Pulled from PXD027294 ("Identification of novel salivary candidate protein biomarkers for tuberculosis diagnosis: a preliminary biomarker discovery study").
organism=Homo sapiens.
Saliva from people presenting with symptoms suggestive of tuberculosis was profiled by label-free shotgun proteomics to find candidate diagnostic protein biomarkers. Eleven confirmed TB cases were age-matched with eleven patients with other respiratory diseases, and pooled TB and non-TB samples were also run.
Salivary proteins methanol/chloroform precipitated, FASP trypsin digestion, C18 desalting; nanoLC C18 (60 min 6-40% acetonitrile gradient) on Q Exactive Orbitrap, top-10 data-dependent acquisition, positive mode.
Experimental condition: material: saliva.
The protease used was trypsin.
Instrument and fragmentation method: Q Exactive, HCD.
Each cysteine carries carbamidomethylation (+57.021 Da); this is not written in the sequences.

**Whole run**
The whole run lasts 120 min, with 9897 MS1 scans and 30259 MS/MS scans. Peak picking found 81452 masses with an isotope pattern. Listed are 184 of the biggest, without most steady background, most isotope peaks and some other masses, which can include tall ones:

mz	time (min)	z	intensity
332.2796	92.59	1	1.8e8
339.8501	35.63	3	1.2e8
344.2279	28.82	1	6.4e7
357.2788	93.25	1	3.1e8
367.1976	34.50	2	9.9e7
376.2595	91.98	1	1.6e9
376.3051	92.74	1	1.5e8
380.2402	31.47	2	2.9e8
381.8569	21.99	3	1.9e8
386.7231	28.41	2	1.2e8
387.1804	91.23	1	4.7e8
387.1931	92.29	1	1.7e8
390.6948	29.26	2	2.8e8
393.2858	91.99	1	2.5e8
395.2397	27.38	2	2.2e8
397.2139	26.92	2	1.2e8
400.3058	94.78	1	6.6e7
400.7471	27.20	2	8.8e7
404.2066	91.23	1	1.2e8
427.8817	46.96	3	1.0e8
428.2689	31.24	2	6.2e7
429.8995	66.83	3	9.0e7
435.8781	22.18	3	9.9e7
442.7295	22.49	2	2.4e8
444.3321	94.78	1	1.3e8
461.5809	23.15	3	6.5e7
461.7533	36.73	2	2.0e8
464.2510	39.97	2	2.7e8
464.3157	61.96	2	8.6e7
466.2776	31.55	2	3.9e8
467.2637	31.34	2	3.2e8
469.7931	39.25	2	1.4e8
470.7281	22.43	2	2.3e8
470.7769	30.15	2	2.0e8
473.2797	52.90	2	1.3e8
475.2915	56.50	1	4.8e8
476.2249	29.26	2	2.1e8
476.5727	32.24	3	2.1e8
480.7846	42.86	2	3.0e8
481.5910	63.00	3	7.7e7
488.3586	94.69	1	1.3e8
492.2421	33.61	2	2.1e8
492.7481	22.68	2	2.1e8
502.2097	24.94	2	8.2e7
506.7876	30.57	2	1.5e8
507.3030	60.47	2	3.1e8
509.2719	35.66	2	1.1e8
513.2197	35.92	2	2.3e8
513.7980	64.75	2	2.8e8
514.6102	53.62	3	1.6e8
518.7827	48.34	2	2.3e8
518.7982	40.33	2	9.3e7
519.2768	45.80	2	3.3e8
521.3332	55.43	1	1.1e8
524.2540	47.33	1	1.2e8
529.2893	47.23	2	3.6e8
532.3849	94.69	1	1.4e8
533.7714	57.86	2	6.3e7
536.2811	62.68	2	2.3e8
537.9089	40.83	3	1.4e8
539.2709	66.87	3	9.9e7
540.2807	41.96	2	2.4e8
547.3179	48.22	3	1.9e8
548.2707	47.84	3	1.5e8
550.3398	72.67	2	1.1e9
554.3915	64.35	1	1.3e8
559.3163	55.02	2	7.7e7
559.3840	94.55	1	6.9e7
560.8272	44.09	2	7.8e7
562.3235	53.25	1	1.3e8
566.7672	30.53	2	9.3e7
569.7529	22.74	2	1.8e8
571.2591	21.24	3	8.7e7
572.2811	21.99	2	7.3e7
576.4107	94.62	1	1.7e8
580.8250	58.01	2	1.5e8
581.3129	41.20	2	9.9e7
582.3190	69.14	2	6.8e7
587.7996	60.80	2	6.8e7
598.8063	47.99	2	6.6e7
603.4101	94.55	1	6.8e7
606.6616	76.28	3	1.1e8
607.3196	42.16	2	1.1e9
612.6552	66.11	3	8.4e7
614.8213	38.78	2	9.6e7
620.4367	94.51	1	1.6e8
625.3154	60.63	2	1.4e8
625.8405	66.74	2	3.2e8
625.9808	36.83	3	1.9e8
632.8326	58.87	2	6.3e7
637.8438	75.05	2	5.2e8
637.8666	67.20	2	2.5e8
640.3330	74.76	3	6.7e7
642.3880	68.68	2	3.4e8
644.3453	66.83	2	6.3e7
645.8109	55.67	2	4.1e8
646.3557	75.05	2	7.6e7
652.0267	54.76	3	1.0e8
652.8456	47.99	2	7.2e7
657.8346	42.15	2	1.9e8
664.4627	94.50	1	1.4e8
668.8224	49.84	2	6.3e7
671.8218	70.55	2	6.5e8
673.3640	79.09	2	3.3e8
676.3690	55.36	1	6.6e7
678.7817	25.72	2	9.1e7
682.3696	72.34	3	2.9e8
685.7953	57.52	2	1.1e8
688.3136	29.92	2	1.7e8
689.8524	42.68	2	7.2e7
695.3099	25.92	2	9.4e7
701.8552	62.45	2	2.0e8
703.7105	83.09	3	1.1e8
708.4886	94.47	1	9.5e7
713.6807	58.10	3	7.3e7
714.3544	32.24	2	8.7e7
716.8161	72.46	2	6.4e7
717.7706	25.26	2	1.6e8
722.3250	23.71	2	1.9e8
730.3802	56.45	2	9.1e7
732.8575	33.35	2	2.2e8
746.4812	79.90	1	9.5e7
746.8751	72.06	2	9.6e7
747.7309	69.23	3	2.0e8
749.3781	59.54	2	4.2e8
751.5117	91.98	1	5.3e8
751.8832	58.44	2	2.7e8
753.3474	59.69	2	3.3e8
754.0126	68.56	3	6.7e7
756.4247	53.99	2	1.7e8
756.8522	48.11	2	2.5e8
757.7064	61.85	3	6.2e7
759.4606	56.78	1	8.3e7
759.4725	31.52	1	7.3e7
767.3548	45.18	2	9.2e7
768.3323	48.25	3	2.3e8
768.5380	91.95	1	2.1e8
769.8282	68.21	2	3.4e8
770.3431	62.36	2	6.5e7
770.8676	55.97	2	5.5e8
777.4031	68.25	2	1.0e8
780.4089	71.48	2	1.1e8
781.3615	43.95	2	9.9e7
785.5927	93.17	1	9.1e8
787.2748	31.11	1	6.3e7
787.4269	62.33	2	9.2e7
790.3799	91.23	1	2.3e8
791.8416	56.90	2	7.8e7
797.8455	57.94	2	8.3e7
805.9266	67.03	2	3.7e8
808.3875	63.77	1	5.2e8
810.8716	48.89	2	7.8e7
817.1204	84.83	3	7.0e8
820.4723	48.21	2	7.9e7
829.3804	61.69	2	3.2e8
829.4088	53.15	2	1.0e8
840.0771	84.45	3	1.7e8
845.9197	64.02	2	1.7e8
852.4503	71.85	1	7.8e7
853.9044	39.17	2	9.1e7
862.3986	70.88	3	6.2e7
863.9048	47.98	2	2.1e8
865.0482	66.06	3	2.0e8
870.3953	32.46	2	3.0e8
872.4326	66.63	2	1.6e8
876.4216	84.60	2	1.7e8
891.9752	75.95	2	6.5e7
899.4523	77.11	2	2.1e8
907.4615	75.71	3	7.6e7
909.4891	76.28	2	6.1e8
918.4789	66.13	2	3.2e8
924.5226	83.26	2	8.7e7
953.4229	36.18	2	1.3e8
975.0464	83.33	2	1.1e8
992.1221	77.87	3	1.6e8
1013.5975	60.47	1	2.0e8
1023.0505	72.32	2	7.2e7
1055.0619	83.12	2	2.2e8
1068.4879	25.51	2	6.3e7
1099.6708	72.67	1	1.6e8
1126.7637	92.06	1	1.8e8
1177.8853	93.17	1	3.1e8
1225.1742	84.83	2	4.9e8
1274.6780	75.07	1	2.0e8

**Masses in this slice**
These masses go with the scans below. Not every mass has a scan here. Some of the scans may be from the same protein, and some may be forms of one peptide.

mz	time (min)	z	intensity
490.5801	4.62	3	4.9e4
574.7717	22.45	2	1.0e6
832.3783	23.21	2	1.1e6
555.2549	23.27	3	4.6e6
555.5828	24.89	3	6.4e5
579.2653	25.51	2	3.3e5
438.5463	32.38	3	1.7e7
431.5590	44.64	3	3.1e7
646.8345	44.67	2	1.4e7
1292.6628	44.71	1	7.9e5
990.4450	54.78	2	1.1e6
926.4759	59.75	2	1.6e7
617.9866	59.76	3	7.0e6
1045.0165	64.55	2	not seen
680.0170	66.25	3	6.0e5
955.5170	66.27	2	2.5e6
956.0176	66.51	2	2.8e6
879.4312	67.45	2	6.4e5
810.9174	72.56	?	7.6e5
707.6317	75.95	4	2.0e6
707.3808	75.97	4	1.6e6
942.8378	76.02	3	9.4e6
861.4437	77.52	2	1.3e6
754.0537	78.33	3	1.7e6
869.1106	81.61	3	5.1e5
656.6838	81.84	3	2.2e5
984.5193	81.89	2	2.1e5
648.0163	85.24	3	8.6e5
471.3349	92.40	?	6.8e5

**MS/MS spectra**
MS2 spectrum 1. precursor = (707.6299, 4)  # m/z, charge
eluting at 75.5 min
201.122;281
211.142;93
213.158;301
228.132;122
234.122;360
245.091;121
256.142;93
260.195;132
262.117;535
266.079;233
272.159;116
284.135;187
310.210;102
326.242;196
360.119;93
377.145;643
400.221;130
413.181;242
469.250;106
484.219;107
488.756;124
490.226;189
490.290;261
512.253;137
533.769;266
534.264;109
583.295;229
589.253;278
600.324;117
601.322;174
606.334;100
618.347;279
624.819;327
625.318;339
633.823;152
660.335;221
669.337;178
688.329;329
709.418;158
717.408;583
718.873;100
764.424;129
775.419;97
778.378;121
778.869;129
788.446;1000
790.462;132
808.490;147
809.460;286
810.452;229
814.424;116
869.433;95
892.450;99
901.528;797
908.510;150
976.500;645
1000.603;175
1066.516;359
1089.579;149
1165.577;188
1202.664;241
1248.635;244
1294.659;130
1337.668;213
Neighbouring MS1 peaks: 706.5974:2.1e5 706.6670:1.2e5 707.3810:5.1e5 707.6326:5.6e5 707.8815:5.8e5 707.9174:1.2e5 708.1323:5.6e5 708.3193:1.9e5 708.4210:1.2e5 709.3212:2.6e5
Putative IDs:
1. NFDIPKSVRPNDE[Carboxy]VTAVLAVQTELK 30%
Matched peaks: y2 = 260.195, y4 = 490.290, y5 = 618.347, y6 = 717.408, y7 = 788.446, y8 = 901.528, y9 = 1000.603, b2 = 262.117, b3 = 377.145, b4 = 490.226, b13²⁺ = 778.869, y5-H2O = 600.324, y5-NH3 = 601.322, b2-NH3 = 245.091, b3-NH3 = 360.119, a2 = 234.122, int. VTA = 272.159

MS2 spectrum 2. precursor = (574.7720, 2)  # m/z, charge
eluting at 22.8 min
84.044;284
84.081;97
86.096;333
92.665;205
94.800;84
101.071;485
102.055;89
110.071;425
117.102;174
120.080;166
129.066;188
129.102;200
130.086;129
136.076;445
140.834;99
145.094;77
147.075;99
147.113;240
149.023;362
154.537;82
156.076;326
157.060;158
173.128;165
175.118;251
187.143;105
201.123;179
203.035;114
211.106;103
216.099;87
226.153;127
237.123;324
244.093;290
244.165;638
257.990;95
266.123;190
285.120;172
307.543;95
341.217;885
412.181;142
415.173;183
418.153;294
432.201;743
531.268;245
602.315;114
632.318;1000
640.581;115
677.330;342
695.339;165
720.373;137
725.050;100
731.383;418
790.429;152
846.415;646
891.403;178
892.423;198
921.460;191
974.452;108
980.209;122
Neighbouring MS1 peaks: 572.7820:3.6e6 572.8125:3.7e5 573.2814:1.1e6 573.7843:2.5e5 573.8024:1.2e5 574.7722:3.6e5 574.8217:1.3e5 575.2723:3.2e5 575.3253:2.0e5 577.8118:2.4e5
Putative IDs:
1. SSQDVTVPCR 99%
Matched peaks: y1 = 175.118, y3 = 432.201, y4 = 531.268, y5 = 632.318, y6 = 731.383, y7 = 846.415, b4 = 418.153, y3-NH3 = 415.173, b2-H2O = 157.060, b3-H2O = 285.120, a2 = 147.075, imm. Q-NH3 = 84.044, imm. Q = 101.071

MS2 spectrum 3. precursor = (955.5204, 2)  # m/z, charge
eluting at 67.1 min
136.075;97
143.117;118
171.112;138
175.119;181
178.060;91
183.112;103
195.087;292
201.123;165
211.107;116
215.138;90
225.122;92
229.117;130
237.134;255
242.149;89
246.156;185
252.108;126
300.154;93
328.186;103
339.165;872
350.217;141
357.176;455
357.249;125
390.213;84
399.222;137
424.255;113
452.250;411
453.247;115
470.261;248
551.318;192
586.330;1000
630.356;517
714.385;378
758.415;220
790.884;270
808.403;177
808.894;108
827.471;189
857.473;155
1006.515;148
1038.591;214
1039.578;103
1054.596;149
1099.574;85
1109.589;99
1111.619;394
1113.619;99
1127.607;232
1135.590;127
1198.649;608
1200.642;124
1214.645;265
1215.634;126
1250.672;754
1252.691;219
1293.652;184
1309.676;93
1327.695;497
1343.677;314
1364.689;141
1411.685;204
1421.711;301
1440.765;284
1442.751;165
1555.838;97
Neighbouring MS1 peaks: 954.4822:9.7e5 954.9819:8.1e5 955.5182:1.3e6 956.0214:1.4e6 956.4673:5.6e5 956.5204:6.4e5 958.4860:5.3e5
Putative IDs:
1. EVQLVETGGGLIQPGGSLR 99%
Matched peaks: y1 = 175.119, y6 = 586.330, y7 = 714.385, y8 = 827.471, y11 = 1054.596, y12 = 1111.619, y15 = 1440.765, b2 = 229.117, b3 = 357.176, b4 = 470.261, b2-H2O = 211.107, b3-H2O = 339.165, b4-H2O = 452.250, b5-H2O = 551.318, a2 = 201.123

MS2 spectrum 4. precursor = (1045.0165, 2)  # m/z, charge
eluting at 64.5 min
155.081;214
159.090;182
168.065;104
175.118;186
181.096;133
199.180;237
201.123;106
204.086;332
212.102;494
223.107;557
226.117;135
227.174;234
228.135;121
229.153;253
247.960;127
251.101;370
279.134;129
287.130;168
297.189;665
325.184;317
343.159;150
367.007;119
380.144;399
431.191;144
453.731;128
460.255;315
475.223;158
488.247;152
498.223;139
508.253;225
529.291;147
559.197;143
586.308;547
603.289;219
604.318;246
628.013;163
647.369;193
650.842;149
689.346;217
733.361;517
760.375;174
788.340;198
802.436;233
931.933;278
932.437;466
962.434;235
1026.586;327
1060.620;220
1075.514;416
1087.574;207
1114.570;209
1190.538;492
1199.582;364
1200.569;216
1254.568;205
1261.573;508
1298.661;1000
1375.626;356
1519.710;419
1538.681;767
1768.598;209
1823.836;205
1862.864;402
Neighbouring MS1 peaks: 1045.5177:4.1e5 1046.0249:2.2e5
Putative IDs:
1. IIPGGIYNADLNDEW[Oxidation]VQR 70%
Matched peaks: y1 = 175.118, y4 = 604.318, y5 = 733.361, y7 = 962.434, y8 = 1075.514, y9 = 1190.538, y10 = 1261.573, y11 = 1375.626, y12 = 1538.681, y16 = 1862.864, y16²⁺ = 931.933, b2 = 227.174, y4-H2O = 586.308, a2 = 199.180, int. PGG = 212.102, int. GGI = 228.135, int. IPGG = 325.184, int. DLN = 343.159, int. EW[Oxidation]V = 431.191, int. PGGIY = 488.247, imm. W = 159.090, y16²⁺ 13C = 932.437

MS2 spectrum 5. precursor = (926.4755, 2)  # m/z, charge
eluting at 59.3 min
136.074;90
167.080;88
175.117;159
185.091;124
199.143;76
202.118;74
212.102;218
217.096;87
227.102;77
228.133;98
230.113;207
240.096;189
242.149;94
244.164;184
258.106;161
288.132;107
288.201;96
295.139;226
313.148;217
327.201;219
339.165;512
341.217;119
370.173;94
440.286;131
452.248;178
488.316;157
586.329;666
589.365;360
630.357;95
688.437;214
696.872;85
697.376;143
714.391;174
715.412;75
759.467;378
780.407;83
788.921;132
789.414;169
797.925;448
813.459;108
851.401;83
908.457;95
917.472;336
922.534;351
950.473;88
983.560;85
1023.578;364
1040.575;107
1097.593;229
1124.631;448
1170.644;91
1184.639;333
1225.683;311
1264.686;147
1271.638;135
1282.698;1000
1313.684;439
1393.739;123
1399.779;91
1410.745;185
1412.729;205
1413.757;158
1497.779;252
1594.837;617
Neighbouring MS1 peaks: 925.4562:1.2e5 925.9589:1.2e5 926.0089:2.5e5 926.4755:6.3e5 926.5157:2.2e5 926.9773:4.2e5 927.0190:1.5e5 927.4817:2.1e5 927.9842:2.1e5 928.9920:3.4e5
Putative IDs:
1. QEPSQGTTTYAVTSILR 99%
Matched peaks: y1 = 175.117, y2 = 288.201, y4 = 488.316, y5 = 589.365, y6 = 688.437, y7 = 759.467, y8 = 922.534, y9 = 1023.578, y10 = 1124.631, y11 = 1225.683, y12 = 1282.698, y13 = 1410.745, y14 = 1497.779, y15 = 1594.837, y15²⁺ = 797.925, b2 = 258.106, y12-H2O = 1264.686, y13-NH3 = 1393.739, y13-H2O²⁺ = 696.872, y13-NH3²⁺ = 697.376, y15-H2O²⁺ = 788.921, y15-NH3²⁺ = 789.414, b2-H2O = 240.096, a2 = 230.113, precursor-H2O²⁺ = 917.472, int. PS-H2O = 167.080, int. PS = 185.091, int. EP = 227.102, int. PSQ-H2O = 295.139, int. PSQ = 313.148, int. PSQG = 370.173, imm. Y = 136.074

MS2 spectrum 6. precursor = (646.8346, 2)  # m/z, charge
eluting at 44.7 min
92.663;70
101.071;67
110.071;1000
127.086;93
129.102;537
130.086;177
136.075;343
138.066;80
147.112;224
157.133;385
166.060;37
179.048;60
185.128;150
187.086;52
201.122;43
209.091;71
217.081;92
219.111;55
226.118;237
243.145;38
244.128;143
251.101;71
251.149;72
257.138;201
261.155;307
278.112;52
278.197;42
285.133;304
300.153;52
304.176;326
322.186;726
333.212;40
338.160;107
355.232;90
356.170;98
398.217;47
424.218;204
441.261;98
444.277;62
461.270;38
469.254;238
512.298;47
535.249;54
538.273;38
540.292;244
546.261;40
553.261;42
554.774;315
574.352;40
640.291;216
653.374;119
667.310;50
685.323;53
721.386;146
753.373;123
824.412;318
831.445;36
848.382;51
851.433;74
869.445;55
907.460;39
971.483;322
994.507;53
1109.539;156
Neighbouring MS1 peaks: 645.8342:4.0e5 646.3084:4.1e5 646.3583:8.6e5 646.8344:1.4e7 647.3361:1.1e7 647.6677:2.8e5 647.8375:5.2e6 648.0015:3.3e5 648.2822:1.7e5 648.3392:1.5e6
Putative IDs:
1. ALHFAISEYNK 99%
Matched peaks: y1 = 147.112, y2 = 261.155, y3 = 424.218, y4 = 553.261, y5 = 640.291, y6 = 753.373, y7 = 824.412, y8 = 971.483, y9²⁺ = 554.774, b2 = 185.128, b3 = 322.186, b4 = 469.254, b5 = 540.292, b6 = 653.374, b8 = 869.445, y1-H2O = 129.102, y1-NH3 = 130.086, y2-H2O = 243.145, y2-NH3 = 244.128, y4-H2O = 535.249, y9-NH3²⁺ = 546.261, b3-H2O = 304.176, b8-H2O = 851.433, a2 = 157.133, a4 = 441.261, a5 = 512.298, int. IS = 201.122, int. SE = 217.081, int. FA = 219.111, int. LH = 251.149, int. HF-CO = 257.138, int. YN = 278.112, int. HF = 285.133, int. HFA = 356.170, int. LHF = 398.217, imm. H = 110.071, imm. Y = 136.075
Probably co-isolated: ALDYEQLQSVK [z=2] - b3 = 300.153, y3 = 333.212, y4 = 461.270, y5 = 574.352, y9 = 1109.539

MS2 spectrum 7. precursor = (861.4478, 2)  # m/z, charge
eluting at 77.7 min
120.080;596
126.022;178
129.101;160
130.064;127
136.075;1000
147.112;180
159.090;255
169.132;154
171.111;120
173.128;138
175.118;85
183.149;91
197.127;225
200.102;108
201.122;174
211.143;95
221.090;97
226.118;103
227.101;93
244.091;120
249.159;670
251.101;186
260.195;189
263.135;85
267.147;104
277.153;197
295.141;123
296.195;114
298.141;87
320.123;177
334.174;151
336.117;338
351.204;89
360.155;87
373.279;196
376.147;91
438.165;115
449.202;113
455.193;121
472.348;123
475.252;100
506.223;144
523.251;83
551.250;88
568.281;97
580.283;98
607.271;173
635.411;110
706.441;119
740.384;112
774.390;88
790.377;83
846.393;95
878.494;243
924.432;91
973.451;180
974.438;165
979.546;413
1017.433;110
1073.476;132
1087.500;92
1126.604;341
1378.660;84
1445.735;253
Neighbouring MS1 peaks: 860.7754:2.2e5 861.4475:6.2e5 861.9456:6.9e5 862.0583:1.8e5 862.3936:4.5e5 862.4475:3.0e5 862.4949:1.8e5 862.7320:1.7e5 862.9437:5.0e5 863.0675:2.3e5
Putative IDs:
1. LYGDFFTGDAYVILK 90%
Matched peaks: y1 = 147.112, y2 = 260.195, y3 = 373.279, y4 = 472.348, y5 = 635.411, y6 = 706.441, y8 = 878.494, y9 = 979.546, y10 = 1126.604, y13 = 1445.735, b2 = 277.153, b3 = 334.174, b4 = 449.202, y1-H2O = 129.101, a2 = 249.159, int. YG = 221.090, int. GDA = 244.091, int. YV = 263.135, int. FF-CO = 267.147, int. FF = 295.141, int. GDF = 320.123, int. YGD = 336.117, imm. F = 120.080, imm. Y = 136.075

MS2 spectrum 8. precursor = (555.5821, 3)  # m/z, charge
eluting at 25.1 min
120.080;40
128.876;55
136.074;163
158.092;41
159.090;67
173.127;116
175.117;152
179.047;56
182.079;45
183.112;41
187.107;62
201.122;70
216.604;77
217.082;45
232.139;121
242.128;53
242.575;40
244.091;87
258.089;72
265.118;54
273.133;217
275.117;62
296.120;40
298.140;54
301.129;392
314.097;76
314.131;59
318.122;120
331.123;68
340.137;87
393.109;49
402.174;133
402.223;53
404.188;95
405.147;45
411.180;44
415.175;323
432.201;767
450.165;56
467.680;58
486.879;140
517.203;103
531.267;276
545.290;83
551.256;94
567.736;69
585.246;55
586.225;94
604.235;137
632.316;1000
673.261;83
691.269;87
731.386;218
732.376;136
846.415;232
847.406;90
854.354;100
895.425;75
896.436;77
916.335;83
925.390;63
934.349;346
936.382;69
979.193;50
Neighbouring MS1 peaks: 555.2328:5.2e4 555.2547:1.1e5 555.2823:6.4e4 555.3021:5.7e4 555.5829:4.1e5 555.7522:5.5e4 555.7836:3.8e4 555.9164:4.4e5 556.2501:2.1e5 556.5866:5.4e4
Compared with scan 2, the neutral mass is about 516.20 Da heavier. The peaks in common include that scan's y1, y3, y4, y5, y6 and y7. Shifted by that mass: that scan's b4 to 934.349 (b8 here).
Putative IDs:
1. HYTN[Deamidated]SSQDVTVPCR 98%
Matched peaks: y1 = 175.117, y3 = 432.201, y3²⁺ = 216.604, y4 = 531.267, y5 = 632.316, y6 = 731.386, y7 = 846.415, b2 = 301.129, b3 = 402.174, b4 = 517.203, b5 = 604.235, b6 = 691.269, b8 = 934.349, b8²⁺ = 467.680, b10²⁺ = 567.736, y1-NH3 = 158.092, y2-NH3 = 318.122, y3-NH3 = 415.175, b5-H2O = 586.225, b6-H2O = 673.261, b8-H2O = 916.335, a2 = 273.133, int. VT-CO = 173.127, int. VT-H2O = 183.112, int. VT = 201.122, int. TN[Deamidated] = 217.082, int. QD = 244.091, int. PC = 258.089, int. YT = 265.118, int. SQD = 331.123, imm. Y = 136.074

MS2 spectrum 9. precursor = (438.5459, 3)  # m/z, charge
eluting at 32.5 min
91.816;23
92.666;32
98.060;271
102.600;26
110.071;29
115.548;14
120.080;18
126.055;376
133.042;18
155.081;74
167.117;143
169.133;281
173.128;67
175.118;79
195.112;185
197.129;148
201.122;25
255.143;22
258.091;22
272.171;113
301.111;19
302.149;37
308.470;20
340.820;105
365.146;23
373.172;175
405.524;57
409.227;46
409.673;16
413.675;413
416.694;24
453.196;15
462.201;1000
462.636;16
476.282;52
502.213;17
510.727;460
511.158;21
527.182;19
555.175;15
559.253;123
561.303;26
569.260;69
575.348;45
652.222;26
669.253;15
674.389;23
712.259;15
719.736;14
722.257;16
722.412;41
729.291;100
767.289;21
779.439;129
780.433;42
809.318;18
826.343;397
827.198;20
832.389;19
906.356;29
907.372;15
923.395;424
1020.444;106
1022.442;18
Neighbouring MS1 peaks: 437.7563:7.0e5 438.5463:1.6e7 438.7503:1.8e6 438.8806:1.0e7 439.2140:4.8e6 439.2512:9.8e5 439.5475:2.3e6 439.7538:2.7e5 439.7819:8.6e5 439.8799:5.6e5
Putative IDs:
1. VPPPPPCCHPR 99%
Matched peaks: y1 = 175.118, y2 = 272.171, y3 = 409.227, y4 = 569.260, y5 = 729.291, y5²⁺ = 365.146, y6 = 826.343, y6²⁺ = 413.675, y7 = 923.395, y7²⁺ = 462.201, y8 = 1020.444, y8²⁺ = 510.727, y8³⁺ = 340.820, y9²⁺ = 559.253, y9³⁺ = 373.172, y10³⁺ = 405.524, b2 = 197.129, y2-NH3 = 255.143, y5-NH3 = 712.259, y6-NH3 = 809.318, y8-NH3²⁺ = 502.213, a2 = 169.133, int. PP-CO = 167.117, int. PP = 195.112, int. PC = 258.091, int. PCCH = 555.175, imm. H = 110.071, imm. C(cam) = 133.042

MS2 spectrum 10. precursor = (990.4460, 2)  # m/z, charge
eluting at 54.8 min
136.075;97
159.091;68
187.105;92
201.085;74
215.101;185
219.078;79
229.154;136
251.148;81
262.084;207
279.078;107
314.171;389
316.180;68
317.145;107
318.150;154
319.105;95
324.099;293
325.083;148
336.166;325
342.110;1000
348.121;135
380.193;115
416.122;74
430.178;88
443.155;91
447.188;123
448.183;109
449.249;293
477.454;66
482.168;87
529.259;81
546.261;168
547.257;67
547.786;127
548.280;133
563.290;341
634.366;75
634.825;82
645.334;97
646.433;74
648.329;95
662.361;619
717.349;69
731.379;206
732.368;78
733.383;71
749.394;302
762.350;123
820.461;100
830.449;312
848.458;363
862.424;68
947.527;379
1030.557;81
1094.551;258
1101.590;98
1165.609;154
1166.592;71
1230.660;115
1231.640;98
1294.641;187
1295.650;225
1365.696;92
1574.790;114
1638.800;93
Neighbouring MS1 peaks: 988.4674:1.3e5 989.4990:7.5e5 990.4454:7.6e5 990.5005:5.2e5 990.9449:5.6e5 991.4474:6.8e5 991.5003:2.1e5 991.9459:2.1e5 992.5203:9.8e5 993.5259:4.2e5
Putative IDs:
1. PTHINVSVVM[Oxidation]AEADGTCY 98%
Matched peaks: y2 = 342.110, y3 = 443.155, b3 = 336.166, b4 = 449.249, b5 = 563.290, b6 = 662.361, b7 = 749.394, b8 = 848.458, b9 = 947.527, b10 = 1094.551, b10²⁺ = 547.786, b11 = 1165.609, b12 = 1294.641, b13 = 1365.696, y2-H2O = 324.099, y4-H2O = 482.168, b3-H2O = 318.150, b5-NH3 = 546.261, b6-NH3 = 645.334, b7-H2O = 731.379, b7-NH3 = 732.368, b8-H2O = 830.449, a6 = 634.366, a8 = 820.461, int. VS = 187.105, int. AE = 201.085, int. M[Oxidation]A = 219.078, int. HI = 251.148, int. TC = 262.084, int. GTC = 319.105, int. M[Oxidation]AE = 348.121, int. VM[Oxidation]AE = 447.188, imm. Y = 136.075, b12 13C = 1295.650

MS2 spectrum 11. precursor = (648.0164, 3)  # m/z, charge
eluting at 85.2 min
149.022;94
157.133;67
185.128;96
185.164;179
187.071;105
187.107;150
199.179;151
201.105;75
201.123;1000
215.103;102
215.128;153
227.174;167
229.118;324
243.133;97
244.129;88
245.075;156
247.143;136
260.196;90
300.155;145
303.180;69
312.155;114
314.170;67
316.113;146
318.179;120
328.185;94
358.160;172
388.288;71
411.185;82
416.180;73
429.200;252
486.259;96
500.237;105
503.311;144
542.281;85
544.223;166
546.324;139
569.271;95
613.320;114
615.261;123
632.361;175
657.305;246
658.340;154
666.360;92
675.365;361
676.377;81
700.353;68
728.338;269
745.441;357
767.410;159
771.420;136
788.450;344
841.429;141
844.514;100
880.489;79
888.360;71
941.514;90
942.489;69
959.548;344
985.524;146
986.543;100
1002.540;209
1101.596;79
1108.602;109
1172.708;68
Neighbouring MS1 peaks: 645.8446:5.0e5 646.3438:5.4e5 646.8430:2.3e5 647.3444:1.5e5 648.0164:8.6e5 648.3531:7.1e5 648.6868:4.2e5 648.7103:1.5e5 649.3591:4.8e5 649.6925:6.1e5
Putative IDs: no confident match

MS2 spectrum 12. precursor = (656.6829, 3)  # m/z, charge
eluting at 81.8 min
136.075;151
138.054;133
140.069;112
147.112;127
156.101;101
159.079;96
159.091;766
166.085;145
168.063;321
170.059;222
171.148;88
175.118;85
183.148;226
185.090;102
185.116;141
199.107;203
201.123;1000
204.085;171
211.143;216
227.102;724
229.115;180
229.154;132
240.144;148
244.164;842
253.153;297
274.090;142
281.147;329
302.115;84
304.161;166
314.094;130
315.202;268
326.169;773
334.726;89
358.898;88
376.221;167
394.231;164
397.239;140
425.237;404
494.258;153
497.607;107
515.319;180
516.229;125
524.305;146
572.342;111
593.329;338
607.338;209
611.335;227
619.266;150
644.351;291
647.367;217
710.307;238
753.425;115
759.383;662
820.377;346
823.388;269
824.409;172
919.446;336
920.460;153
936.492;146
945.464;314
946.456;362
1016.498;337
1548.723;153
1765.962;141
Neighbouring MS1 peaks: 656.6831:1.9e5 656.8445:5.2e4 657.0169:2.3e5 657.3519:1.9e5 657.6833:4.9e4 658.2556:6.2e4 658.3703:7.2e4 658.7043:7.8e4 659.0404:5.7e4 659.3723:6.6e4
Putative IDs:
1. DIPEVVVSLAWDESLAPK 98%
Matched peaks: y1 = 147.112, y2 = 244.164, y3 = 315.202, y5 = 515.319, y6 = 644.351, y7 = 759.383, y8 = 945.464, y9 = 1016.498, b2 = 229.115, b3 = 326.169, a2 = 201.123, int. PEVV = 425.237, int. PEVVV = 524.305, int. PEVVVS = 611.335, imm. W = 159.091

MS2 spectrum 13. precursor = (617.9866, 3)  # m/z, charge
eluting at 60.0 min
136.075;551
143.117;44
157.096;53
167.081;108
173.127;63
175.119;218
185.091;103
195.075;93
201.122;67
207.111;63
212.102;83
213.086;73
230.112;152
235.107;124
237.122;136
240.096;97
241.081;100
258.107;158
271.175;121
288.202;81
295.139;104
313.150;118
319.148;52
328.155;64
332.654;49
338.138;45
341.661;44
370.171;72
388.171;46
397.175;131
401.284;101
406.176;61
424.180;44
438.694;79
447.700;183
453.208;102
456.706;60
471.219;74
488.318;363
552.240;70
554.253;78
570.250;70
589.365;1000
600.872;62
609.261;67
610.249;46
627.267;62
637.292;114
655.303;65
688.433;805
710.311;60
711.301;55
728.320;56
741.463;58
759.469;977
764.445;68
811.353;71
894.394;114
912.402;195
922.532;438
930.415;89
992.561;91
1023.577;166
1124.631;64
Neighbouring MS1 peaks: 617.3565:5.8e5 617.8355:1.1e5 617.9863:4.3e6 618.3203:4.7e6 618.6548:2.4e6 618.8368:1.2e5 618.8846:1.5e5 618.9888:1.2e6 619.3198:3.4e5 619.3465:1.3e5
Same neutral mass as scan 5, in a different charge state. The peaks in common include that scan's y2, y4, y5, y6, y7, y8, y9 and y10.
Putative IDs:
1. QEPSQGTTTYAVTSILR 99%
Matched peaks: y1 = 175.119, y2 = 288.202, y3 = 401.284, y4 = 488.318, y5 = 589.365, y6 = 688.433, y7 = 759.469, y8 = 922.532, y9 = 1023.577, y10 = 1124.631, b2 = 258.107, b5 = 570.250, b6 = 627.267, b7 = 728.320, b9 = 930.415, y2-NH3 = 271.175, y7-H2O = 741.463, b2-H2O = 240.096, b2-NH3 = 241.081, b3-NH3 = 338.138, b4-H2O = 424.180, b5-H2O = 552.240, b6-H2O = 609.261, b6-NH3 = 610.249, b7-H2O = 710.311, b8-H2O = 811.353, b9-H2O = 912.402, a2 = 230.112, int. PS-CO = 157.096, int. PS-H2O = 167.081, int. VT-CO = 173.127, int. PS = 185.091, int. VT = 201.122, int. YA-CO = 207.111, int. YA = 235.107, int. PSQ-H2O = 295.139, int. PSQ = 313.150, int. PSQG = 370.171, int. PSQGT = 471.219, imm. Y = 136.075

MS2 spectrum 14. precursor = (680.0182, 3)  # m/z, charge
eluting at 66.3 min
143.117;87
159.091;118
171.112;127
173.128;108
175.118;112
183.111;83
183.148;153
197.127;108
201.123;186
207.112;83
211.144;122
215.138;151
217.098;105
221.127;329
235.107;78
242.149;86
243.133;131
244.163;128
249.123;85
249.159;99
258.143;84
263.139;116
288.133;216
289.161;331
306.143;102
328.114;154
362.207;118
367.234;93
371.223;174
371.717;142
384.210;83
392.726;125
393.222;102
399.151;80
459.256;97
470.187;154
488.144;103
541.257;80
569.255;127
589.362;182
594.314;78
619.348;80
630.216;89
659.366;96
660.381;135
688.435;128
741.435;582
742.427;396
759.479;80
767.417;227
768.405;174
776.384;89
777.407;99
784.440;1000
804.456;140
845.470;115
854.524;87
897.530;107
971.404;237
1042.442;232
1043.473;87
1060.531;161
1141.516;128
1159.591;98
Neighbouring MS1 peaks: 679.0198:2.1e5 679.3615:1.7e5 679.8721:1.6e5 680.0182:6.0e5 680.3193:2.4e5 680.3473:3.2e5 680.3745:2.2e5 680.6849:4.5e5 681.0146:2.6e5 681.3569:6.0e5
Putative IDs:
1. ELGICPDDAAVIPIK[Carbamyl]NNR 40%
Matched peaks: y1 = 175.118, y2 = 289.161, y6 = 784.440, y6²⁺ = 392.726, y7 = 897.530, b2 = 243.133, b9 = 971.404, b10 = 1042.442, b11 = 1141.516, y6-NH3 = 767.417, y6-NH3²⁺ = 384.210, a2 = 215.138, int. AAV = 242.149, int. PDD = 328.114, int. PDDA = 399.151, int. PDDAA = 470.187, int. CPDD = 488.144, int. PDDAAV = 569.255

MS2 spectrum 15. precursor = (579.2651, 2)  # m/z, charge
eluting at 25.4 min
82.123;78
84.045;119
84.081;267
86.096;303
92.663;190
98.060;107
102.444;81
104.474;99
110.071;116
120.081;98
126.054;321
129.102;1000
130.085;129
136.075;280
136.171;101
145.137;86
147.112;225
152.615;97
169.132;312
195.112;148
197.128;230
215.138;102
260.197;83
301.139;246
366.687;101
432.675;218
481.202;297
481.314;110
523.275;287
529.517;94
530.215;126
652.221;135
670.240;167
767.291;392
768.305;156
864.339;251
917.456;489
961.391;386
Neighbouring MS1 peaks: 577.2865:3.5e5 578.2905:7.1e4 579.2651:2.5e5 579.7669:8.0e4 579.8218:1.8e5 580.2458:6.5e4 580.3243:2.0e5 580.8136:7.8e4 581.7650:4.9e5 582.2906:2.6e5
Compared with scan 9, this peptide measures about 156.10 Da lighter. The peaks in common include that scan's b2. Moved by the same mass, divided by the ion's charge: scan 9's y6 to 670.240 (y5 here), y7 to 767.291 (y6 here), y8 to 864.339 (y7 here), y8²⁺ to 432.675 (y7²⁺ here), y9²⁺ to 481.202 (y8²⁺ here).
Putative IDs:
1. VPPPPPCCHP 85%
Matched peaks: y5 = 670.240, y6 = 767.291, y7 = 864.339, y7²⁺ = 432.675, y8 = 961.391, y8²⁺ = 481.202, b2 = 197.128, y1-H2O = 98.060, a2 = 169.132, imm. H = 110.071

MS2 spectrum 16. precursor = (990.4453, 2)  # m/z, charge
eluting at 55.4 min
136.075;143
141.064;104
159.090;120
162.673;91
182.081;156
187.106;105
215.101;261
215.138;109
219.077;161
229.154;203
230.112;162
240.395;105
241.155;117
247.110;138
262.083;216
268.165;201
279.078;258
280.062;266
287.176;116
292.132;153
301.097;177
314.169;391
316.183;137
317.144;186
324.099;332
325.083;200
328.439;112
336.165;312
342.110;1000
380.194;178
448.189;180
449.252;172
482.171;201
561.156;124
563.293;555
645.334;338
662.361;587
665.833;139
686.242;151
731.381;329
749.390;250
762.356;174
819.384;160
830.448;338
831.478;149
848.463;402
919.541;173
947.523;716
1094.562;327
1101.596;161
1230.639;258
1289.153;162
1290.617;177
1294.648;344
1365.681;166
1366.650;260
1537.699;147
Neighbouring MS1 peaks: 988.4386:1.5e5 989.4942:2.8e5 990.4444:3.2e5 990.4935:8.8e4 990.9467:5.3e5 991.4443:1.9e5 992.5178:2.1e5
Same precursor as scan 10. The peaks in common include scan 10's b6, b7, b8, b9, b10, b12, b13 and y2.
Putative IDs:
1. PTHINVSVVM[Oxidation]AEADGTCY 98%
Matched peaks: y1 = 182.081, y2 = 342.110, y6 = 686.242, b3 = 336.165, b4 = 449.252, b5 = 563.293, b6 = 662.361, b7 = 749.390, b8 = 848.463, b9 = 947.523, b10 = 1094.562, b12 = 1294.648, b13 = 1365.681, y2-H2O = 324.099, y4-H2O = 482.171, b6-NH3 = 645.334, b7-H2O = 731.381, b8-H2O = 830.448, b11-CH4SO = 1101.596, b12-CH4SO = 1230.639, int. VS = 187.106, int. M[Oxidation]A = 219.077, int. VM[Oxidation] = 247.110, int. TC = 262.083, imm. Y = 136.075

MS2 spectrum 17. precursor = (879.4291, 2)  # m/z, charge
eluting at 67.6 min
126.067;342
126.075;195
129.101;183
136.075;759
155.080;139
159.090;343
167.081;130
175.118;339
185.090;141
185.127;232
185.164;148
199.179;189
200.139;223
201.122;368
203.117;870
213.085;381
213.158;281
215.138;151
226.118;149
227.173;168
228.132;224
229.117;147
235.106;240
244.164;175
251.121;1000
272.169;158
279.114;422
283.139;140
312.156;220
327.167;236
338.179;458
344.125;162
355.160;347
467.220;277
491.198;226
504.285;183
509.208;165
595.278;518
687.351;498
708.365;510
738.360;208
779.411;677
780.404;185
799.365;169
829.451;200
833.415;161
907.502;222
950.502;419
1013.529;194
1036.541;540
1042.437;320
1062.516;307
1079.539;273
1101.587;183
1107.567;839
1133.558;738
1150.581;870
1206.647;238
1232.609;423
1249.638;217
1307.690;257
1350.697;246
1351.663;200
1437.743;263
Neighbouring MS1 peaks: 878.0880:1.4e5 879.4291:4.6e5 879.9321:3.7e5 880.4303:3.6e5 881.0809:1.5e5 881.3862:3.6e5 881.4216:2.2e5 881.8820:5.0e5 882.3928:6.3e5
Putative IDs:
1. FMETVAEK[Carbamyl]ALQEYR 90%
Matched peaks: y1 = 175.118, y2 = 338.179, y3 = 467.220, y4 = 595.278, y5 = 708.365, y6 = 779.411, y7 = 950.502, y8 = 1079.539, y9 = 1150.581, y10 = 1249.638, y11 = 1350.697, b2 = 279.114, b4 = 509.208, y8-NH3 = 1062.516, y9-NH3 = 1133.558, y10-NH3 = 1232.609, b4-H2O = 491.198, a2 = 251.121, int. AL = 185.127, int. TV = 201.122, imm. Y = 136.075

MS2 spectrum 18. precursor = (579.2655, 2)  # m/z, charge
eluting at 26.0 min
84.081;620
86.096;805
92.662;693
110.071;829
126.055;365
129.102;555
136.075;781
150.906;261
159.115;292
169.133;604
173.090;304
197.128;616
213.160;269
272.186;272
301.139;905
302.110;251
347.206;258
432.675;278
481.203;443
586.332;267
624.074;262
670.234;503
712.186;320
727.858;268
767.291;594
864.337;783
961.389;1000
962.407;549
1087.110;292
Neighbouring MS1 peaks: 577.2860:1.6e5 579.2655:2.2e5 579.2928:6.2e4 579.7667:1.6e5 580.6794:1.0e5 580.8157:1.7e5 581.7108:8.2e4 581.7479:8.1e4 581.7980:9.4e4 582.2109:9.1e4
Same precursor as scan 15. Recurring here: scan 15's b2, y5, y6, y7, y7²⁺, y8 and y8²⁺.
Putative IDs:
1. VPPPPPCCHP 85%
Matched peaks: y5 = 670.234, y6 = 767.291, y7 = 864.337, y7²⁺ = 432.675, y8 = 961.389, y8²⁺ = 481.203, b2 = 197.128, a2 = 169.133, imm. H = 110.071

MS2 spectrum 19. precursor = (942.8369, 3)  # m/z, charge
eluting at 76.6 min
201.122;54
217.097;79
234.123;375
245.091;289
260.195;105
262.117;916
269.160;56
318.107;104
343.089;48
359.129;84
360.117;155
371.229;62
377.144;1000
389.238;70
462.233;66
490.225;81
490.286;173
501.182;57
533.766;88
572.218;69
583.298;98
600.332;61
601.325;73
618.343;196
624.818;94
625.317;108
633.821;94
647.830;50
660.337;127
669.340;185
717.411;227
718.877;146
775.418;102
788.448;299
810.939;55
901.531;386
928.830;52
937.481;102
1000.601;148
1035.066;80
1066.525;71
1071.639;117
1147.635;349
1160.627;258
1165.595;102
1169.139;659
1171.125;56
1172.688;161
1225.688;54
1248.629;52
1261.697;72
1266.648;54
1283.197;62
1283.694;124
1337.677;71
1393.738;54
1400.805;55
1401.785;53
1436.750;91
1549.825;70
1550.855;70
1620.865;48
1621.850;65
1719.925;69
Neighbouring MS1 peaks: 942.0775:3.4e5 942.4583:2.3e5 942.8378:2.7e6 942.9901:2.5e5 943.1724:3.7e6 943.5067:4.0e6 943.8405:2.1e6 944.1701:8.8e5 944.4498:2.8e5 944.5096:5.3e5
Putative IDs:
1. NFDIPK[Carbamyl]SVRPNDEVTAVLAVQTELK 90%
Matched peaks: y2 = 260.195, y3 = 389.238, y4 = 490.286, y5 = 618.343, y6 = 717.411, y7 = 788.448, y8 = 901.531, y9 = 1000.601, y10 = 1071.639, y11 = 1172.688, y13 = 1400.805, y19²⁺ = 1035.066, y21²⁺ = 1169.139, y22²⁺ = 1225.688, y23²⁺ = 1283.197, b2 = 262.117, b3 = 377.144, b4 = 490.225, y3-H2O = 371.229, y5-H2O = 600.332, y5-NH3 = 601.325, y21-NH3²⁺ = 1160.627, b2-NH3 = 245.091, b3-H2O = 359.129, b3-NH3 = 360.117, b11-NH3²⁺ = 647.830, a2 = 234.123, a4 = 462.233, int. VT = 201.122, int. PK[Carbamyl] = 269.160, y23²⁺ 13C = 1283.694

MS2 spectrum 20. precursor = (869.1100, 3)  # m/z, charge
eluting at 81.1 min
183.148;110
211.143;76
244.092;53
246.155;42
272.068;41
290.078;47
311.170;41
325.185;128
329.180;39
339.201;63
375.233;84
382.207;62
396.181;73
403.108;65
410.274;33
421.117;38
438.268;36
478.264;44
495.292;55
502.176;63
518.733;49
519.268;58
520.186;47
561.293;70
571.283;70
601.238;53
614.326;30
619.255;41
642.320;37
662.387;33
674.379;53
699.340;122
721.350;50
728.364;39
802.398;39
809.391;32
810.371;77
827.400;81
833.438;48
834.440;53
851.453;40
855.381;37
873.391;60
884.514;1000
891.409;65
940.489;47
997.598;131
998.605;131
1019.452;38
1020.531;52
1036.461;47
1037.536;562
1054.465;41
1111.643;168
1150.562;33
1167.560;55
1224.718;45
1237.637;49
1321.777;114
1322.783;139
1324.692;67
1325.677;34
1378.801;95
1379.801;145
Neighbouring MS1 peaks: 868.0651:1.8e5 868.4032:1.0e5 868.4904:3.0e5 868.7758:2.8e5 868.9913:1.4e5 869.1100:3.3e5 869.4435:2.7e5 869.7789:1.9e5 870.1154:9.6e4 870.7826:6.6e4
Putative IDs:
1. ECM[Oxidation]VVK[Formyl]TYLISSIPLQGAFNYK 15%
2. ECMVVK[Formyl]TYLISSIP[Oxidation]LQGAFNYK 10%
3. ECM[Oxidation]VVKT[Formyl]YLISSIPLQGAFNYK 5%
The doubt is over which residue is modified.
Matched peaks for the first candidate: y4 = 571.283, y5 = 642.320, y6 = 699.340, y7 = 827.400, y8 = 940.489, y9 = 1037.536, y9²⁺ = 519.268, y11 = 1237.637, y12 = 1324.692, b2 = 290.078, y7-NH3 = 810.371, b2-H2O = 272.068, int. PLQ = 339.201, int. PLQGAF = 614.326

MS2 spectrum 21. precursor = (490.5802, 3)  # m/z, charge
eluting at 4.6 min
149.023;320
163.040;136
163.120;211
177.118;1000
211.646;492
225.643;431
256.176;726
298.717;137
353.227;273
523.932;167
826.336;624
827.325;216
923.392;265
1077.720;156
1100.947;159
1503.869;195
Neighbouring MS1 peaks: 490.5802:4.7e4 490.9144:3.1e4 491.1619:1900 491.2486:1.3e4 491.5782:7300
Compared with scan 9, the neutral mass is about 156.10 Da heavier. Shared peaks include that scan's y6 and y7. Moved by the same mass: scan 9's b2 to 353.227 (b3 here).
Putative IDs:
1. RVPPPPPCCHPR 85%
Matched peaks: y6 = 826.336, y7 = 923.392, b2 = 256.176, b3 = 353.227, b3²⁺ = 177.118, b4²⁺ = 225.643

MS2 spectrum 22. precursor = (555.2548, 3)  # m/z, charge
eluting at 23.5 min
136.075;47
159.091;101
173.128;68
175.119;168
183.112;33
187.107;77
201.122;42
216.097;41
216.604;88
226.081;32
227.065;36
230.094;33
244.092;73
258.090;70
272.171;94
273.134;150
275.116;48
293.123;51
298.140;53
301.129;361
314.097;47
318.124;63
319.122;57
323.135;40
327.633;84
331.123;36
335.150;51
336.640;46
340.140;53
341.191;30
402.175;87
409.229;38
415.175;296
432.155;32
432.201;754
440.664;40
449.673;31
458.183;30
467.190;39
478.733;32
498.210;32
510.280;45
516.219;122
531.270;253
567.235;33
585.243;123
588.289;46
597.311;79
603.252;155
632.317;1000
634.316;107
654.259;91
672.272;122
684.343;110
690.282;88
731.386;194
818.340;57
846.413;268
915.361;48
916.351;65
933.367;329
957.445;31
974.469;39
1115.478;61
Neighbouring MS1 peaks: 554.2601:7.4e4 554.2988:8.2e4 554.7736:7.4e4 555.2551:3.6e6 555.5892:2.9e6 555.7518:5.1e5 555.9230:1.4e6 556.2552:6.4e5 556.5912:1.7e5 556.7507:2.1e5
Compared with scan 8, this peptide measures about 0.98 Da lighter. The peaks in common include that scan's b3, y1, y3, y3²⁺, y4, y5, y6 and y7. Shifted by that mass, divided by the ion's charge: scan 8's b4 to 516.219, b5 to 603.252, b6 to 690.282, b8 to 933.367, b8²⁺ to 467.190.
Putative IDs:
1. HYTNSSQDVTVPCR 99%
Matched peaks: y1 = 175.119, y2 = 335.150, y3 = 432.201, y3²⁺ = 216.604, y4 = 531.270, y5 = 632.317, y6 = 731.386, y7 = 846.413, y8 = 974.469, b2 = 301.129, b3 = 402.175, b4 = 516.219, b5 = 603.252, b6 = 690.282, b7 = 818.340, b8 = 933.367, b8²⁺ = 467.190, y2-NH3 = 318.124, y3-NH3 = 415.175, y8-NH3 = 957.445, y8-H2O²⁺ = 478.733, b4-H2O = 498.210, b5-H2O = 585.243, b5-H2O²⁺ = 293.123, b6-H2O = 672.272, b6-H2O²⁺ = 336.640, b8-H2O = 915.361, b8-H2O²⁺ = 458.183, b10-H2O = 1115.478, a2 = 273.134, int. VT-CO = 173.128, int. VT-H2O = 183.112, int. VT = 201.122, int. TN = 216.097, int. PC-CO = 230.094, int. QD = 244.092, int. PC = 258.090, int. SQD = 331.123, imm. Y = 136.075

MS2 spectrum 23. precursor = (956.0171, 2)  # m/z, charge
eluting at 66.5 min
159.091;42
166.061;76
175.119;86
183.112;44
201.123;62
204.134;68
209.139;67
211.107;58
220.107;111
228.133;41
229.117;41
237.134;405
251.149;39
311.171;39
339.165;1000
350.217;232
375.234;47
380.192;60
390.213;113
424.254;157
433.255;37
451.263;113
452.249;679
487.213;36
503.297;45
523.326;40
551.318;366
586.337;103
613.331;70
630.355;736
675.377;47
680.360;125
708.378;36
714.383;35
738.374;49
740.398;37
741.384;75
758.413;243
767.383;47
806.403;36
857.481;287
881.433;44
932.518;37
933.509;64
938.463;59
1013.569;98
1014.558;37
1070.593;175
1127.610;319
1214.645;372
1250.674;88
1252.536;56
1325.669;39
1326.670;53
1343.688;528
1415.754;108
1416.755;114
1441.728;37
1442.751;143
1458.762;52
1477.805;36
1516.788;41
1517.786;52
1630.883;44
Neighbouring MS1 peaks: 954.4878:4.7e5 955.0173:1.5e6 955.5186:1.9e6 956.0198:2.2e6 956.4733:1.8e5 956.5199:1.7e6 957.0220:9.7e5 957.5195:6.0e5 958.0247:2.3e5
Putative IDs: unidentified

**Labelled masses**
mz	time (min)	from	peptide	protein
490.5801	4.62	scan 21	RVPPPPPCCHPR	Immunoglobulin alpha-2 heavy chain (P0DOX2) (or a close relative)
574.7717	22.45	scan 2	SSQDVTVPCR	Immunoglobulin alpha-2 heavy chain (P0DOX2) (or a close relative)
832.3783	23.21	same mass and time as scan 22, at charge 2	HYTNSSQDVTVPCR	Immunoglobulin alpha-2 heavy chain (P0DOX2) (or a close relative)
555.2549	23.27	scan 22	HYTNSSQDVTVPCR	Immunoglobulin alpha-2 heavy chain (P0DOX2) (or a close relative)
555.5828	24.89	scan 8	HYTN[Deamidated]SSQDVTVPCR	Immunoglobulin alpha-2 heavy chain (P0DOX2) (or a close relative)
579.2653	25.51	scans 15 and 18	VPPPPPCCHP	Immunoglobulin alpha-2 heavy chain (P0DOX2) (or a close relative)
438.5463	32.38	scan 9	VPPPPPCCHPR	Immunoglobulin alpha-2 heavy chain (P0DOX2) (or a close relative)
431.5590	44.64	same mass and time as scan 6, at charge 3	ALHFAISEYNK	CST1 (or a close relative)
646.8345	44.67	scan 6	ALHFAISEYNK	CST1 (or a close relative)
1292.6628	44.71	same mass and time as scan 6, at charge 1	ALHFAISEYNK	CST1 (or a close relative)
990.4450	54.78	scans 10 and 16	PTHINVSVVM[Oxidation]AEADGTCY	Immunoglobulin alpha-2 heavy chain (P0DOX2)
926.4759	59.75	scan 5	QEPSQGTTTYAVTSILR	Immunoglobulin alpha-2 heavy chain (P0DOX2) (or a close relative)
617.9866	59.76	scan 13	QEPSQGTTTYAVTSILR	Immunoglobulin alpha-2 heavy chain (P0DOX2) (or a close relative)
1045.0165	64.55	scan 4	IIPGGIYNADLNDEW[Oxidation]VQR (uncertain)	CST1, if the peptide is right
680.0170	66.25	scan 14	ELGICPDDAAVIPIK[Carbamyl]NNR (only a guess)	PIP, if the peptide is right
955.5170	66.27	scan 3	EVQLVETGGGLIQPGGSLR	Immunoglobulin alpha-2 heavy chain (P0DOX2) (or a close relative)
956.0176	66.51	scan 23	not assigned	-
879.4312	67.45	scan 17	FMETVAEK[Carbamyl]ALQEYR	CLU
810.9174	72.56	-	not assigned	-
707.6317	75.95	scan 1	NFDIPKSVRPNDE[Carboxy]VTAVLAVQTELK (only a guess)	PIP, if the peptide is right
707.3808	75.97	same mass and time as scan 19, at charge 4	NFDIPK[Carbamyl]SVRPNDEVTAVLAVQTELK	PIP
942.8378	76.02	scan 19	NFDIPK[Carbamyl]SVRPNDEVTAVLAVQTELK	PIP
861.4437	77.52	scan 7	LYGDFFTGDAYVILK	GSN
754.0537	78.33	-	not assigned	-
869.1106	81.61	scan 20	ECM[Oxidation]VVK[Formyl]TYLISSIPLQGAFNYK (only a guess)	PIP, if the peptide is right
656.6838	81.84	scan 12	DIPEVVVSLAWDESLAPK	DEFA3 (or a close relative)
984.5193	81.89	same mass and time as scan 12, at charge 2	DIPEVVVSLAWDESLAPK	DEFA3 (or a close relative)
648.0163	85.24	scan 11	not assigned	-
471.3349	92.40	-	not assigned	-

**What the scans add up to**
- Scans 2, 3, 5, 8, 9, 10, 13, 15, 16, 18, 21 and 22: 8 peptides of Immunoglobulin alpha-2 heavy chain (P0DOX2). These scans cover residues 1-19, 204-228, 385-401 and 438-455 of its 455 residues. 7 of the peptides could also come from a close relative.